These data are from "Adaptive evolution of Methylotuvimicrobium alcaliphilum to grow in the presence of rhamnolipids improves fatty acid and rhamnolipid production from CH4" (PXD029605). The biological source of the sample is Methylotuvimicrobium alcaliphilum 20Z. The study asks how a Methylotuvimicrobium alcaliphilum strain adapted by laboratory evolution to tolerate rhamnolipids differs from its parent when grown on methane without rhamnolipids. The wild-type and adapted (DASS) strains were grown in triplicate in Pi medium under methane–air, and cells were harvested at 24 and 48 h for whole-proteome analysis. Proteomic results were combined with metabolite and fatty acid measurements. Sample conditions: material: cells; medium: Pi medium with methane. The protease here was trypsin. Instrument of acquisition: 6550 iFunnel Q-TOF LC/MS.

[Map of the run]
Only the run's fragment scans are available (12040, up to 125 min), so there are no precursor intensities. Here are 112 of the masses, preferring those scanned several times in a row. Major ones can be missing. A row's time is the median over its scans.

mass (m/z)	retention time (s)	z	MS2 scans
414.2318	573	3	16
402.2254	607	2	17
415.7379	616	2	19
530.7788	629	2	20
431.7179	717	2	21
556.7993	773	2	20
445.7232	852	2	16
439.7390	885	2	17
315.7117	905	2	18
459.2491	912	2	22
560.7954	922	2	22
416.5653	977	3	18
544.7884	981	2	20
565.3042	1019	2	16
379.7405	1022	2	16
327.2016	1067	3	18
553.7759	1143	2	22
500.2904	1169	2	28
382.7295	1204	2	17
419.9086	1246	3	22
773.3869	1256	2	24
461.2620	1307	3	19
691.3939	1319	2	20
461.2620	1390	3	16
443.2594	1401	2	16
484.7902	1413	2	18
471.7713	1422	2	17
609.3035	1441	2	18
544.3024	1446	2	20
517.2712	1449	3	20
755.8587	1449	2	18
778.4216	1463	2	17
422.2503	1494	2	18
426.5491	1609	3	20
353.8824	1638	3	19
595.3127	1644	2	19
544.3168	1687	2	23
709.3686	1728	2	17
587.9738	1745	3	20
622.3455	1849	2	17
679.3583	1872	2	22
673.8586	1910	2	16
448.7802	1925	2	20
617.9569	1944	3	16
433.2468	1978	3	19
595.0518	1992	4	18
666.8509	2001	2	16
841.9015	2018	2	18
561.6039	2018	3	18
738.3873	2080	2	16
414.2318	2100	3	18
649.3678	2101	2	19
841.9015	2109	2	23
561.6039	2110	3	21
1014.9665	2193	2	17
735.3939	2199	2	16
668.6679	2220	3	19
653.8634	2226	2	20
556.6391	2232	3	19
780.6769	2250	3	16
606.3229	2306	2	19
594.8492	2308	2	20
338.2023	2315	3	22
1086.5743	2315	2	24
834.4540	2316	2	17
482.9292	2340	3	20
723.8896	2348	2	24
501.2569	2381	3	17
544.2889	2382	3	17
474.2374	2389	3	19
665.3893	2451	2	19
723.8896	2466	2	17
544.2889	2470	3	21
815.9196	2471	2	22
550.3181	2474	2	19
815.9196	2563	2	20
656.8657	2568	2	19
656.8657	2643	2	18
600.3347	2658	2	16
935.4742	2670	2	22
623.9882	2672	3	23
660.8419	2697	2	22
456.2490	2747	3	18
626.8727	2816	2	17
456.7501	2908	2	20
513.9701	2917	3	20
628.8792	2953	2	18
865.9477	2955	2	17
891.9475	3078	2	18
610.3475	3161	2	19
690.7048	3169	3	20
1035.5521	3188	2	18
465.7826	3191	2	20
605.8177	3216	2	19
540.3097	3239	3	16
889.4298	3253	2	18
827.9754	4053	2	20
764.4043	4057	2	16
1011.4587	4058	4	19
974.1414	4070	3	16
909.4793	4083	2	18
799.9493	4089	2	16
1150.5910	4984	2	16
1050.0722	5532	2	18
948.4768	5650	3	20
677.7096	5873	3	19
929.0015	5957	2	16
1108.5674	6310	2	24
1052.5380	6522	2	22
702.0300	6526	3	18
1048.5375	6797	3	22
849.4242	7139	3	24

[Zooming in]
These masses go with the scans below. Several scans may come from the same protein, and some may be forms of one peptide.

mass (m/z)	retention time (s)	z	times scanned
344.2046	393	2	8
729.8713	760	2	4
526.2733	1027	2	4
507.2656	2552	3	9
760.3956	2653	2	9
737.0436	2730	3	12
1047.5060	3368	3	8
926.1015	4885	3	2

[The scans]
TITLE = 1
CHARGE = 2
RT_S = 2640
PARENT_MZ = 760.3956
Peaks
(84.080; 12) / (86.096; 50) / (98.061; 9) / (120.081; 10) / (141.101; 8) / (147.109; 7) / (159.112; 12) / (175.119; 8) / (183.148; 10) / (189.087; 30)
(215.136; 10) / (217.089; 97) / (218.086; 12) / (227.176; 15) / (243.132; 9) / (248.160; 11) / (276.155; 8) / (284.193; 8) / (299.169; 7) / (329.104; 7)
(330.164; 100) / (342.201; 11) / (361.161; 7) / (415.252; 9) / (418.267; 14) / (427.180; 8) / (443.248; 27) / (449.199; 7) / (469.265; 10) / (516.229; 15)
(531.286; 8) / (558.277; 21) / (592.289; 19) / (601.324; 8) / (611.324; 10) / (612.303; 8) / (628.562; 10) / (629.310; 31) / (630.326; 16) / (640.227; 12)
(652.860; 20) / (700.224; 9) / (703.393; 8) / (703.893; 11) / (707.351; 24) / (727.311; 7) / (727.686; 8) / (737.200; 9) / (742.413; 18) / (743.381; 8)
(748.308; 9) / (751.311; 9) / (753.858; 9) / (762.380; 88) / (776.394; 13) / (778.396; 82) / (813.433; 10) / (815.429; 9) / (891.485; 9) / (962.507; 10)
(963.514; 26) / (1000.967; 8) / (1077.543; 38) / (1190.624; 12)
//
Ranked matches:
#1 SELIDAIADSSGLTK, probability 99%
Protein: DNA-binding protein HU-beta (NS1) (HU-1) (hupB, G4T2I3)
Identified fragments: 84.08 -> immonium K-NH3, 86.10 -> immonium L/I, 189.09 -> a2, 215.14 -> LT internal, 227.18 -> LI internal, 243.13 -> EL internal, 248.16 -> y2, 330.16 -> b3, 342.20 -> LID internal, 415.25 -> a4, 418.27 -> y4, 443.25 -> b4, 558.28 -> b5, 629.31 -> b6, 707.35 -> y7, 742.41 -> b7, 778.40 -> y8, 813.43 -> b8, 891.49 -> y9, 962.51 -> y10, 1077.54 -> y11, 1190.62 -> y12

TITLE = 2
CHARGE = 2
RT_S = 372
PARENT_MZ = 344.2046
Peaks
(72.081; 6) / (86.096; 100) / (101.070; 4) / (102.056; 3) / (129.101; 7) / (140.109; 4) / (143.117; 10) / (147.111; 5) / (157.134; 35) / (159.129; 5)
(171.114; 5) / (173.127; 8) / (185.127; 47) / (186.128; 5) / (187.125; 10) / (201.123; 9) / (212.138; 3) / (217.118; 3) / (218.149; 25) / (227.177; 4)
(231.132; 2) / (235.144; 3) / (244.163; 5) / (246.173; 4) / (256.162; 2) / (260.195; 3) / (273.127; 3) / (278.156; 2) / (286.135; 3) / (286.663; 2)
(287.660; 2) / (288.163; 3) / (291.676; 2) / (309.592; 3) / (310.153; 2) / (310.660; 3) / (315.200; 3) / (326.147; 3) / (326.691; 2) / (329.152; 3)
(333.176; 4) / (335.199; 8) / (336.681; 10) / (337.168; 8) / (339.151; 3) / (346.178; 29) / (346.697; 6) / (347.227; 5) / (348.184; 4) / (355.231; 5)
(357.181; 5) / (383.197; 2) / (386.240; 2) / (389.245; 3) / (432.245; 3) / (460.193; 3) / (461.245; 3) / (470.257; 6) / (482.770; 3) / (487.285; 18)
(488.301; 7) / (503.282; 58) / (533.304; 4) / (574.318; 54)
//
Ranked matches:
#1 AIVADAK, probability 80%
#2 something unlisted, probability 20%
Protein: RND transporter translocase subunit (MEALZ_1682, G4T079), if the peptide is right
Identified fragments: 72.08 -> immonium V, 86.10 -> immonium L/I, 129.10 -> y1-H2O, 147.11 -> y1, 157.13 -> a2, 185.13 -> b2, 201.12 -> y2-NH3, 218.15 -> y2, 333.18 -> y3, 335.20 -> precursor-H2O++, 355.23 -> b4, 470.26 -> b5, 503.28 -> y5

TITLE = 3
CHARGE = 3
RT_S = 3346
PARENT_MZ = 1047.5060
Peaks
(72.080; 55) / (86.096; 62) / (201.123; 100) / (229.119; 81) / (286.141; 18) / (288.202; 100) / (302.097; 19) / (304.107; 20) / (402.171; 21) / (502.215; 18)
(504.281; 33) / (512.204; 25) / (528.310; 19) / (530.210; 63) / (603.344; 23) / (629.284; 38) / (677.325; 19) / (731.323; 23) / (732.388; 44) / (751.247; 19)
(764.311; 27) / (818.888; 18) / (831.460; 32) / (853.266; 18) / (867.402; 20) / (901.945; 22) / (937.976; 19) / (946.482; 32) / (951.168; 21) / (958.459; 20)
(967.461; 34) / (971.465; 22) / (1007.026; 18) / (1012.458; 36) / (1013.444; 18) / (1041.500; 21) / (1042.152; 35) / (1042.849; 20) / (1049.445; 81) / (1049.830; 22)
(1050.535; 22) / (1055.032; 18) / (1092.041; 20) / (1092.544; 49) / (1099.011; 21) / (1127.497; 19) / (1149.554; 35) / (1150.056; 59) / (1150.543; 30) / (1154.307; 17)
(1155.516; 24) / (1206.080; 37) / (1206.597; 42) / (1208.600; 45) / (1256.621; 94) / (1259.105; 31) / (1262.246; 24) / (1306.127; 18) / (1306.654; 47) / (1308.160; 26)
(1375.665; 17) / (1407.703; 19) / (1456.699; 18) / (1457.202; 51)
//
Ranked matches:
#1 VEGDEVTIDGNHPLAGESLNFDVEVTDIR, probability 99%
Protein: Peptidyl-prolyl cis-trans isomerase (MEALZ_3536, G4SVW3)
Identified fragments: 72.08 -> immonium V, 86.10 -> immonium L/I, 201.12 -> a2, 229.12 -> b2, 286.14 -> b3, 288.20 -> y2, 302.10 -> EGD internal, 502.22 -> a5, 504.28 -> y4, 512.20 -> b5-H2O, 530.21 -> b5, 603.34 -> y5, 629.28 -> b6, 732.39 -> y6, 831.46 -> y7, 867.40 -> b17++, 937.98 -> y17++, 946.48 -> y8, 958.46 -> b19-H2O++, 967.46 -> b19++, 971.47 -> y27+++, 1041.50 -> precursor-H2O+++, 1055.03 -> y19-NH3++, 1092.04 -> y20++, 1092.54 -> y20++ isotope, 1149.55 -> y21++, 1150.06 -> y21++ isotope, 1155.52 -> b22++, 1206.08 -> y22++, 1256.62 -> y23++, 1407.70 -> y12, 1456.70 -> y27++, 1457.20 -> y27++ isotope

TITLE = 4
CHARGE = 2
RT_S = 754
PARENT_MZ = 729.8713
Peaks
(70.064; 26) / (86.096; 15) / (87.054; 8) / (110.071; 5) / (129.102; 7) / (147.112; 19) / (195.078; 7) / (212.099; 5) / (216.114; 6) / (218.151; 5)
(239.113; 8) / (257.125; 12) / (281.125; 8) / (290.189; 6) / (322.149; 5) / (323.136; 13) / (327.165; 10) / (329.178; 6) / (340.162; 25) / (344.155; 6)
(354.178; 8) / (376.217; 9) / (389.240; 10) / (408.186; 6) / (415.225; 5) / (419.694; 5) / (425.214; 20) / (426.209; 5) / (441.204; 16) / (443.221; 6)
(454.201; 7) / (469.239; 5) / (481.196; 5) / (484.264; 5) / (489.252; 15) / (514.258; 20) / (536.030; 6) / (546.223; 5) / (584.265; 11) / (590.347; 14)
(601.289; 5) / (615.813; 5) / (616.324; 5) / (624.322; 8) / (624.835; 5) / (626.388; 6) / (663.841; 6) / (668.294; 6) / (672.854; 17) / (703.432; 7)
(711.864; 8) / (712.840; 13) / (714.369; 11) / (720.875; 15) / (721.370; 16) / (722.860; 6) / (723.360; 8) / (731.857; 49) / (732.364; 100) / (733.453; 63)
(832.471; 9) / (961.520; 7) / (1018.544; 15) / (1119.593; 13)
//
Ranked matches:
#1 NPQTGEEITISAAK, probability 99%
Protein: DNA-binding protein HU-beta (NS1) (HU-1) (hupB, G4T2I3)
Identified fragments: 70.06 -> immonium P, 86.10 -> immonium L/I, 87.05 -> a1, 129.10 -> y1-H2O, 147.11 -> y1, 195.08 -> b2-NH3, 212.10 -> b2, 218.15 -> y2, 322.15 -> b3-H2O, 323.14 -> b3-NH3, 327.17 -> PQT internal, 340.16 -> b3, 376.22 -> y4, 441.20 -> b4, 481.20 -> b5-NH3, 590.35 -> y6, 615.81 -> y12-NH3++, 624.32 -> y12++, 663.84 -> y13-H2O++, 672.85 -> y13++, 703.43 -> y7, 720.88 -> precursor-H2O++, 721.37 -> precursor-NH3++, 832.47 -> y8, 961.52 -> y9, 1018.54 -> y10, 1119.59 -> y11

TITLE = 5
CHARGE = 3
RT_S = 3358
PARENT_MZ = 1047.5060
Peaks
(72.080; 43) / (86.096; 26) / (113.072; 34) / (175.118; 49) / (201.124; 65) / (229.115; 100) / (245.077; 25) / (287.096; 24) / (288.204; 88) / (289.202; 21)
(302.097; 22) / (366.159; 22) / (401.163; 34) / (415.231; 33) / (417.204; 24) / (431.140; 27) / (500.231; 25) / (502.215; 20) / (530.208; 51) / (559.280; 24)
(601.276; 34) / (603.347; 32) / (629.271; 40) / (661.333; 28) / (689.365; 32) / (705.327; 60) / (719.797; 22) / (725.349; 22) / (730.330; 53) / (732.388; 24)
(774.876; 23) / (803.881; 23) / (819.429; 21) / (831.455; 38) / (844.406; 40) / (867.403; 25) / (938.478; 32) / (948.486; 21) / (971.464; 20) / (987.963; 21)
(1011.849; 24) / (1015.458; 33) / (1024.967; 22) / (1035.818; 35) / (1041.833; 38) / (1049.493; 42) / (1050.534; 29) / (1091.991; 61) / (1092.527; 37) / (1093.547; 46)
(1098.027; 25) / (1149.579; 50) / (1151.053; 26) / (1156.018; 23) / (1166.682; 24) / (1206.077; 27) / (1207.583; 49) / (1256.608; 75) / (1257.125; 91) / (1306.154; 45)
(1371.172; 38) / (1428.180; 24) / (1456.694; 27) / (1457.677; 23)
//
Same precursor as scan 3 and at about the same time. Recurring here: scan 3's y2, y5, y6, y7, y22++, y23++, y27++ and y27+++.
Ranked matches:
#1 VEGDEVTIDGNHPLAGESLNFDVEVTDIR, probability 99%
Protein: Peptidyl-prolyl cis-trans isomerase (MEALZ_3536, G4SVW3)
Identified fragments: 72.08 -> immonium V, 86.10 -> immonium L/I, 175.12 -> y1, 201.12 -> a2, 229.12 -> b2, 245.08 -> DE internal, 287.10 -> DGN internal, 288.20 -> y2, 302.10 -> EGD internal, 401.16 -> b4, 431.14 -> EGDE internal, 502.22 -> a5, 530.21 -> b5, 603.35 -> y5, 629.27 -> b6, 730.33 -> b7, 732.39 -> y6, 831.46 -> y7, 867.40 -> b17++, 971.46 -> y27+++, 1015.46 -> b10, 1041.83 -> precursor-NH3+++, 1093.55 -> y9, 1098.03 -> b21++, 1206.08 -> y22++, 1207.58 -> y10, 1256.61 -> y23++, 1306.15 -> y24++, 1428.18 -> y26++, 1456.69 -> y27++

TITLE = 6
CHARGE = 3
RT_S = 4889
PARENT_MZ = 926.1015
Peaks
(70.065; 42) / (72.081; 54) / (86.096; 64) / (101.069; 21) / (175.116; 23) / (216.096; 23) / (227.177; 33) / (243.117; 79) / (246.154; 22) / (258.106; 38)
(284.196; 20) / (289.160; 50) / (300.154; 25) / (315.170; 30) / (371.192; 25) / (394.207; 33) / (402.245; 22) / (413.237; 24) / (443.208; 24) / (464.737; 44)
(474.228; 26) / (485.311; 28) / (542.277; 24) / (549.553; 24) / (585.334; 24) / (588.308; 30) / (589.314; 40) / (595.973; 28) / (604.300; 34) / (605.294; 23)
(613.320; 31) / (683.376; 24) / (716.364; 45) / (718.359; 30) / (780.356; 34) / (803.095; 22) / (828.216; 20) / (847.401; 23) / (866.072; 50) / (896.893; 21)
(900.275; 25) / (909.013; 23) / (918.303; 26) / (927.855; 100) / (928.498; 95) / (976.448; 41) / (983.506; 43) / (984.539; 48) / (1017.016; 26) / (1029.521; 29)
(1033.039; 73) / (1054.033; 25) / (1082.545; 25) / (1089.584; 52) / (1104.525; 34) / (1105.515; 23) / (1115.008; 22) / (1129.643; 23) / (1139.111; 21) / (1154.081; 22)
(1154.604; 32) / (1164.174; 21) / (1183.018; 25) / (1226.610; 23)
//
Ranked matches:
#1 VEALEAQVNQMSQMLQEMQGELNR, probability 99%
Protein: Outer membrane protein beta-barrel domain-containing protein (MEALZ_0589, G4SZZ6)
Identified fragments: 72.08 -> immonium V, 86.10 -> immonium L/I, 101.07 -> immonium Q, 175.12 -> y1, 289.16 -> y2, 300.15 -> b3, 371.19 -> LQE internal, 402.25 -> y3, 413.24 -> b4, 443.21 -> EALE internal, 542.28 -> b5, 588.31 -> y5, 613.32 -> b6, 716.36 -> y6, 847.40 -> y7, 976.45 -> y8, 1082.55 -> b10, 1104.53 -> y9

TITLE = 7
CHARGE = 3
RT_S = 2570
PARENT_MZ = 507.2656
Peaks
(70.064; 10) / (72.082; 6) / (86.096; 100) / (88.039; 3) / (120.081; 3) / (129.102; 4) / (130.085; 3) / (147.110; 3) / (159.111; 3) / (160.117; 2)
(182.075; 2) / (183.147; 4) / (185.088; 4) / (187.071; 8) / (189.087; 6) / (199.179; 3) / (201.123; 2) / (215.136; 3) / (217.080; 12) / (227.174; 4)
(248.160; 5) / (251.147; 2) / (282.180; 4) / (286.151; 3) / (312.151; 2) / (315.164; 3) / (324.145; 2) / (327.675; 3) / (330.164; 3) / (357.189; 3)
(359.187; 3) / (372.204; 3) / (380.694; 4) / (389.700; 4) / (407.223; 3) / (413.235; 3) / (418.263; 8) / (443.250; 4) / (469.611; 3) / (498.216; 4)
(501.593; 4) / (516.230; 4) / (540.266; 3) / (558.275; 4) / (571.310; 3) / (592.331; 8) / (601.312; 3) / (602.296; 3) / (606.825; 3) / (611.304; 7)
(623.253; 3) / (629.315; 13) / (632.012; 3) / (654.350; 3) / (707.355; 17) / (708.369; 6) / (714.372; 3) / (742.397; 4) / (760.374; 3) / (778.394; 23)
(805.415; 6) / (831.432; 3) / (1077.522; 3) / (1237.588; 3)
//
The same neutral mass as scan 1, in a different charge state. The peaks in common include that scan's b5, b6, b7, y2, y4, y7, y8 and y11.
Ranked matches:
#1 SELIDAIADSSGLTK, probability 99%
Protein: DNA-binding protein HU-beta (NS1) (HU-1) (hupB, G4T2I3)
Identified fragments: 86.10 -> immonium L/I, 88.04 -> immonium D, 129.10 -> y1-H2O, 130.09 -> y1-NH3, 147.11 -> y1, 187.07 -> DA internal, 189.09 -> a2, 199.18 -> LI-CO internal, 201.12 -> y4-NH3++, 215.14 -> LT internal, 217.08 -> b2, 227.17 -> LI internal, 248.16 -> y2, 312.15 -> b3-H2O, 330.16 -> b3, 380.69 -> y8-H2O++, 389.70 -> y8++, 418.26 -> y4, 443.25 -> b4, 501.59 -> precursor-NH3+++, 540.27 -> b5-H2O, 558.28 -> b5, 592.33 -> y6, 611.30 -> b6-H2O, 629.32 -> b6, 707.36 -> y7, 708.37 -> y14-NH3++, 742.40 -> b7, 760.37 -> y8-H2O, 778.39 -> y8, 1077.52 -> y11

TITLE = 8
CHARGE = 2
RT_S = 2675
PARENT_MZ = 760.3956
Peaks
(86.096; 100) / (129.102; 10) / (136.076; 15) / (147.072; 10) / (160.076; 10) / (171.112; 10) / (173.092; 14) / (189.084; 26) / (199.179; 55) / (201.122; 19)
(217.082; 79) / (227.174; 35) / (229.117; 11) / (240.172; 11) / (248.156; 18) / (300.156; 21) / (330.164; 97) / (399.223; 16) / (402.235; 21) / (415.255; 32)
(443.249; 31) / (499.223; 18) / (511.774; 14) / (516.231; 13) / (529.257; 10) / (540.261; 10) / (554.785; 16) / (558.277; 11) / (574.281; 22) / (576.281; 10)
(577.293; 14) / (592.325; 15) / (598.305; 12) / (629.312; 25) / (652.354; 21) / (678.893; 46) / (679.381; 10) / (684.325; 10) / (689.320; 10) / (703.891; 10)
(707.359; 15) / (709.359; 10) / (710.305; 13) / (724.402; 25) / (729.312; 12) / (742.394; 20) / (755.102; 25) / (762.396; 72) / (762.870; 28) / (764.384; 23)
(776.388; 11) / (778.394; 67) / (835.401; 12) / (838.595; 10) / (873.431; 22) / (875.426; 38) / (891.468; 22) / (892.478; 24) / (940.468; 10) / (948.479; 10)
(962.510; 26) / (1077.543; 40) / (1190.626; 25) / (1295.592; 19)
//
Same precursor as scan 1. The peaks in common include that scan's b6, y2, y7, y8, y9, y10, y11 and y12.
Ranked matches:
#1 SELIDAIADSSGLTK, probability 99%
Protein: DNA-binding protein HU-beta (NS1) (HU-1) (hupB, G4T2I3)
Identified fragments: 86.10 -> immonium L/I, 129.10 -> y1-H2O, 171.11 -> GL internal, 189.08 -> a2, 199.18 -> LI-CO internal, 201.12 -> ID-CO internal, 217.08 -> b2, 227.17 -> LI internal, 229.12 -> ID internal, 248.16 -> y2, 300.16 -> IDA internal, 330.16 -> b3, 415.26 -> a4, 443.25 -> b4, 540.26 -> b5-H2O, 558.28 -> b5, 592.33 -> y6, 629.31 -> b6, 652.35 -> y13++, 707.36 -> y7, 742.39 -> b7, 778.39 -> y8, 891.47 -> y9, 892.48 -> y9 isotope, 962.51 -> y10, 1077.54 -> y11, 1190.63 -> y12

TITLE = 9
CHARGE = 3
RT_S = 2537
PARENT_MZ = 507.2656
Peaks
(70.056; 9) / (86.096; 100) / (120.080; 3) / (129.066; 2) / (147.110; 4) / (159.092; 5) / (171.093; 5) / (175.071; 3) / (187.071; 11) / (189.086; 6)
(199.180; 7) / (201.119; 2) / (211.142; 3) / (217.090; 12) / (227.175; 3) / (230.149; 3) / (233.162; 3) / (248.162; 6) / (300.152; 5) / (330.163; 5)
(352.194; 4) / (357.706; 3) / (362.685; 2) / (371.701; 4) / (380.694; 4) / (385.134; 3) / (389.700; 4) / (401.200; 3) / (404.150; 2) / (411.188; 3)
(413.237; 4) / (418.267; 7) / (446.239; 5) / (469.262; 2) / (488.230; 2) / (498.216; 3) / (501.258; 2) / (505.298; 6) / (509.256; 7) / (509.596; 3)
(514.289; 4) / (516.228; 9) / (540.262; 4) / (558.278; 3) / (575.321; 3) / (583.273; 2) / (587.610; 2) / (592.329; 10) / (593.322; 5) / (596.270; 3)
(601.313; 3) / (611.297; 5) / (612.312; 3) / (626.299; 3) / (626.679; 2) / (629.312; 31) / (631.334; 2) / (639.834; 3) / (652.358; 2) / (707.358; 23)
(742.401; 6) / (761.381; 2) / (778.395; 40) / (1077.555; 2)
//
The same precursor as scan 7. Recurring here: that scan's b6, b7, y2, y4, y6, y7, y8 and y8++.
Ranked matches:
#1 SELIDAIADSSGLTK, probability 99%
Protein: DNA-binding protein HU-beta (NS1) (HU-1) (hupB, G4T2I3)
Identified fragments: 86.10 -> immonium L/I, 175.07 -> SS internal, 187.07 -> DA internal, 189.09 -> a2, 199.18 -> LI-CO internal, 227.18 -> LI internal, 230.15 -> y2-H2O, 248.16 -> y2, 330.16 -> b3, 380.69 -> y8-H2O++, 389.70 -> y8++, 413.24 -> LIDA internal, 418.27 -> y4, 446.24 -> y9++, 501.26 -> precursor-H2O+++, 505.30 -> y5, 540.26 -> b5-H2O, 558.28 -> b5, 592.33 -> y6, 611.30 -> b6-H2O, 629.31 -> b6, 652.36 -> y13++, 707.36 -> y7, 742.40 -> b7, 778.40 -> y8, 1077.56 -> y11

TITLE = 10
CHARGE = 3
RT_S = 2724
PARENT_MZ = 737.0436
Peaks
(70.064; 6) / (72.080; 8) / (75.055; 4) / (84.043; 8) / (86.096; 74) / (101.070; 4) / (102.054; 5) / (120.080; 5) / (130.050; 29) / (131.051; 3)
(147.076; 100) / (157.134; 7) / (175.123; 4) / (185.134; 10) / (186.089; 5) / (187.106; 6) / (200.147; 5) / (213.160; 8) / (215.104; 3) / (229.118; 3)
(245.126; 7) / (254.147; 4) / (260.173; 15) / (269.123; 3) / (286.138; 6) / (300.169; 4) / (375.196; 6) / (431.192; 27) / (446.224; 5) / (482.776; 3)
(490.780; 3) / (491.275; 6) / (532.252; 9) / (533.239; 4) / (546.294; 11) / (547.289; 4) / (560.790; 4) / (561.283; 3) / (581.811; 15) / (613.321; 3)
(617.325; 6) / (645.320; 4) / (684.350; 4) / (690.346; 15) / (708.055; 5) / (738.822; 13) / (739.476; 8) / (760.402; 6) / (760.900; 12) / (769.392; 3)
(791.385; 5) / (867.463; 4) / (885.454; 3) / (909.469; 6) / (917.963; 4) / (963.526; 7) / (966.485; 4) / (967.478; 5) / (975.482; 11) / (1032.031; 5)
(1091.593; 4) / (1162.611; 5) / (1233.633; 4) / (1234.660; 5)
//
Ranked matches:
#1 TTTGDGIVAALQVMAEMKTSGK, probability 35%
#2 NRNNGIAVRGSSVSFGEFGLK, probability 10%
#3 something unlisted, probability 55%
Protein: Phosphoglucosamine mutase (glmM, G4T1R4), if the peptide is right
Identified fragments under the best match: 72.08 -> immonium V, 86.10 -> immonium L/I, 101.07 -> immonium Q, 102.05 -> immonium E, 187.11 -> y2-NH3, 286.14 -> b3-H2O, 867.46 -> y17++, 909.47 -> b18++, 1032.03 -> b21++

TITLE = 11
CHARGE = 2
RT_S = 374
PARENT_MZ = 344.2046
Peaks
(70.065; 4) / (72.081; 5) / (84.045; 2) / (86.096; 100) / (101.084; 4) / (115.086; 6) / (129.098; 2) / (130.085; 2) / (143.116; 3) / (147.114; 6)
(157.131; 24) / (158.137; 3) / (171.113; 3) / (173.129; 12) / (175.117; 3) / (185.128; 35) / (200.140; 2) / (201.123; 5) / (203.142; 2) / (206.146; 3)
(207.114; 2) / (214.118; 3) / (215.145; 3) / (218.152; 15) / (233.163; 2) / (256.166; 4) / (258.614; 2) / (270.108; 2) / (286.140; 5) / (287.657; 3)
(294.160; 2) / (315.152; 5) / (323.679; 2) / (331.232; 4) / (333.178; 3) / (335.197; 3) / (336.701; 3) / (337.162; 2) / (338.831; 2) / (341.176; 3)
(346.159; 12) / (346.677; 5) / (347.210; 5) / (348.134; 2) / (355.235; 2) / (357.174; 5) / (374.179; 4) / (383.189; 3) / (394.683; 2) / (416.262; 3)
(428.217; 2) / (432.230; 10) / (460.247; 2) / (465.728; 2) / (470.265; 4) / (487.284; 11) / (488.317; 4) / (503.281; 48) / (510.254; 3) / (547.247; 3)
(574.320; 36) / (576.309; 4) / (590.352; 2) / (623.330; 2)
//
Ranked matches:
#1 AIVADAK, probability 80%
#2 something unlisted, probability 20%
Protein: RND transporter translocase subunit (MEALZ_1682, G4T079), if the peptide is right
Identified fragments: 72.08 -> immonium V, 86.10 -> immonium L/I, 130.09 -> y1-NH3, 147.11 -> y1, 157.13 -> a2, 171.11 -> VA internal, 185.13 -> b2, 200.14 -> y2-H2O, 201.12 -> y2-NH3, 218.15 -> y2, 286.14 -> VAD internal, 333.18 -> y3, 335.20 -> precursor-H2O++, 355.24 -> b4, 470.27 -> b5, 503.28 -> y5

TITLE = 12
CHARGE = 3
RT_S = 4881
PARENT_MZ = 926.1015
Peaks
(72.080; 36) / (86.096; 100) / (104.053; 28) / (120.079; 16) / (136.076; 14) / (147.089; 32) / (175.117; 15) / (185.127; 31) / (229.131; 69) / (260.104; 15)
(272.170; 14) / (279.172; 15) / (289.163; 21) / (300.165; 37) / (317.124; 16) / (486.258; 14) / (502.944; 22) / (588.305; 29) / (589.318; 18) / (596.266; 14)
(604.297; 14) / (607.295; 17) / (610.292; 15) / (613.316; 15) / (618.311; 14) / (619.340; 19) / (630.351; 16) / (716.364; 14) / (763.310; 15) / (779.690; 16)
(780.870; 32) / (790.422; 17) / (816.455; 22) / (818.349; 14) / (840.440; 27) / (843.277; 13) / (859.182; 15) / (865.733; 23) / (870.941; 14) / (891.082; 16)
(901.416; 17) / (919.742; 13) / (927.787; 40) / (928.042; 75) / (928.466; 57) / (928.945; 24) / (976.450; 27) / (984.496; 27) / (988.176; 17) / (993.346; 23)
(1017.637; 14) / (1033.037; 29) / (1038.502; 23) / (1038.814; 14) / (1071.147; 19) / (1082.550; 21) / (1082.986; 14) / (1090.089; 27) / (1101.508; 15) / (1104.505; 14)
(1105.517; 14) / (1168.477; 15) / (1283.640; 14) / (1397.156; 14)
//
The same precursor as scan 6 and at about the same time. Recurring here: scan 6's b6, b10, y1, y2, y5, y6, y8 and y9.
Ranked matches:
#1 VEALEAQVNQMSQMLQEMQGELNR, probability 90%
Protein: Outer membrane protein beta-barrel domain-containing protein (MEALZ_0589, G4SZZ6)
Identified fragments: 72.08 -> immonium V, 86.10 -> immonium L/I, 104.05 -> immonium M, 175.12 -> y1, 289.16 -> y2, 317.12 -> MQG internal, 588.31 -> y5, 613.32 -> b6, 716.36 -> y6, 840.44 -> b8, 976.45 -> y8, 1082.55 -> b10, 1104.51 -> y9, 1105.52 -> y9 isotope

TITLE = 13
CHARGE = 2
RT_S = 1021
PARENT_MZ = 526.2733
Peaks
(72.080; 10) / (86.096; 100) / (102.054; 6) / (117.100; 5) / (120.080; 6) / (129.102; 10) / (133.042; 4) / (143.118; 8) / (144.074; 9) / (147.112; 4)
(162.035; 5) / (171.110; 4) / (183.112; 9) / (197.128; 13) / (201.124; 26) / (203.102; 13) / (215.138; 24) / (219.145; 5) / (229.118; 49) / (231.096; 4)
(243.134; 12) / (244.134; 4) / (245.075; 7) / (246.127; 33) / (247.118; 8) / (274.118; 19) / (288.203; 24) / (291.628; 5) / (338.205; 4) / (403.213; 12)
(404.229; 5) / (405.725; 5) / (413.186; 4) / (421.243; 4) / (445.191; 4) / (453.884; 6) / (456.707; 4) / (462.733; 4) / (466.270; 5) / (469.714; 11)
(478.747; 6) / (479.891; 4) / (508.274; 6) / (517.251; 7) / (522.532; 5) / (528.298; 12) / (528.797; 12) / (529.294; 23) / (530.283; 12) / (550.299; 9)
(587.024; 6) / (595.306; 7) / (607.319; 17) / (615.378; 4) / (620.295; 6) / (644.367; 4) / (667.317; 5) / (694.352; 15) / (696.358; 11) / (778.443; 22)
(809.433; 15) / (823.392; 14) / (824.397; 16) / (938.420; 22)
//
Ranked matches: no peptide assigned
Part of the spectrum fits: IDESGFDIR/2 at m/z 526.26, with 229.12 -> b2, 288.20 -> y2, 445.19 -> b4, 550.30 -> y4, 607.32 -> y5, 694.35 -> y6, 823.39 -> y7, 938.42 -> y8

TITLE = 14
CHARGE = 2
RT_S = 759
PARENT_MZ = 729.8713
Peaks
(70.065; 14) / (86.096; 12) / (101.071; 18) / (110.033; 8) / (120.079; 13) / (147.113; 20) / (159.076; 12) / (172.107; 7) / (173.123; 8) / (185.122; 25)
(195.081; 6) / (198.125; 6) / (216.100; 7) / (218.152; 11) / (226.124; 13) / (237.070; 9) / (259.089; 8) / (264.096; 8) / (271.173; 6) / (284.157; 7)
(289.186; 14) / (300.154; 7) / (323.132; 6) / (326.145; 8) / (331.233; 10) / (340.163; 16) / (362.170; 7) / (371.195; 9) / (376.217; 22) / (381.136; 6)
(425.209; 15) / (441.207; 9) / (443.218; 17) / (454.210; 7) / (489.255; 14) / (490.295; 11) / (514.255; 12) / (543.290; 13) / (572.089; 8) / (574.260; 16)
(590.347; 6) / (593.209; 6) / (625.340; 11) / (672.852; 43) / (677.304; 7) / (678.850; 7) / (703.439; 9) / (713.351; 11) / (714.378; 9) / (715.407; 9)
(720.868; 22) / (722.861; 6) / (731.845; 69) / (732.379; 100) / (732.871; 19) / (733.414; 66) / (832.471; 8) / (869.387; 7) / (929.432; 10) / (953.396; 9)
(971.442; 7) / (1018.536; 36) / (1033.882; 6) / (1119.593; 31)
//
The same precursor as scan 4 and at about the same time. Recurring here: scan 4's y2, y4, y6, y7, y8, y10, y11 and y13++.
Ranked matches:
#1 NPQTGEEITISAAK, probability 99%
Protein: DNA-binding protein HU-beta (NS1) (HU-1) (hupB, G4T2I3)
Identified fragments: 70.07 -> immonium P, 86.10 -> immonium L/I, 101.07 -> immonium Q, 147.11 -> y1, 218.15 -> y2, 271.17 -> y3-H2O, 289.19 -> y3, 323.13 -> b3-NH3, 340.16 -> b3, 376.22 -> y4, 441.21 -> b4, 590.35 -> y6, 672.85 -> y13++, 703.44 -> y7, 720.87 -> precursor-H2O++, 832.47 -> y8, 869.39 -> b8, 1018.54 -> y10, 1119.59 -> y11

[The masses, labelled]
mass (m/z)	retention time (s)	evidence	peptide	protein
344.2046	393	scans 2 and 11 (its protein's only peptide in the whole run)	AIVADAK (uncertain)	RND transporter translocase subunit (G4T079), if the peptide is right (rests on one peptide)
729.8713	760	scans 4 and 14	NPQTGEEITISAAK	hupB
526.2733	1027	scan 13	not assigned	-
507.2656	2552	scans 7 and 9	SELIDAIADSSGLTK	hupB
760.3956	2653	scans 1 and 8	SELIDAIADSSGLTK	hupB
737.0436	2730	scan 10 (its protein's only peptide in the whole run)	TTTGDGIVAALQVMAEMKTSGK (only a guess)	glmM, if the peptide is right (rests on one peptide)
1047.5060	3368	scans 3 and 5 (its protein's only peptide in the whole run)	VEGDEVTIDGNHPLAGESLNFDVEVTDIR	Peptidyl-prolyl cis-trans isomerase (G4SVW3) (rests on one peptide)
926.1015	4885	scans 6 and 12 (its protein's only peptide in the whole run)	VEALEAQVNQMSQMLQEMQGELNR	Outer membrane protein beta-barrel domain-containing protein (G4SZZ6) (rests on one peptide)

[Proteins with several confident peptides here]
- Scans 1, 4, 7, 8, 9 and 14: 2 peptides of DNA-binding protein HU-beta (NS1) (HU-1) (hupB, G4T2I3). These scans cover residues 4-18 and 62-75 of its 90 residues.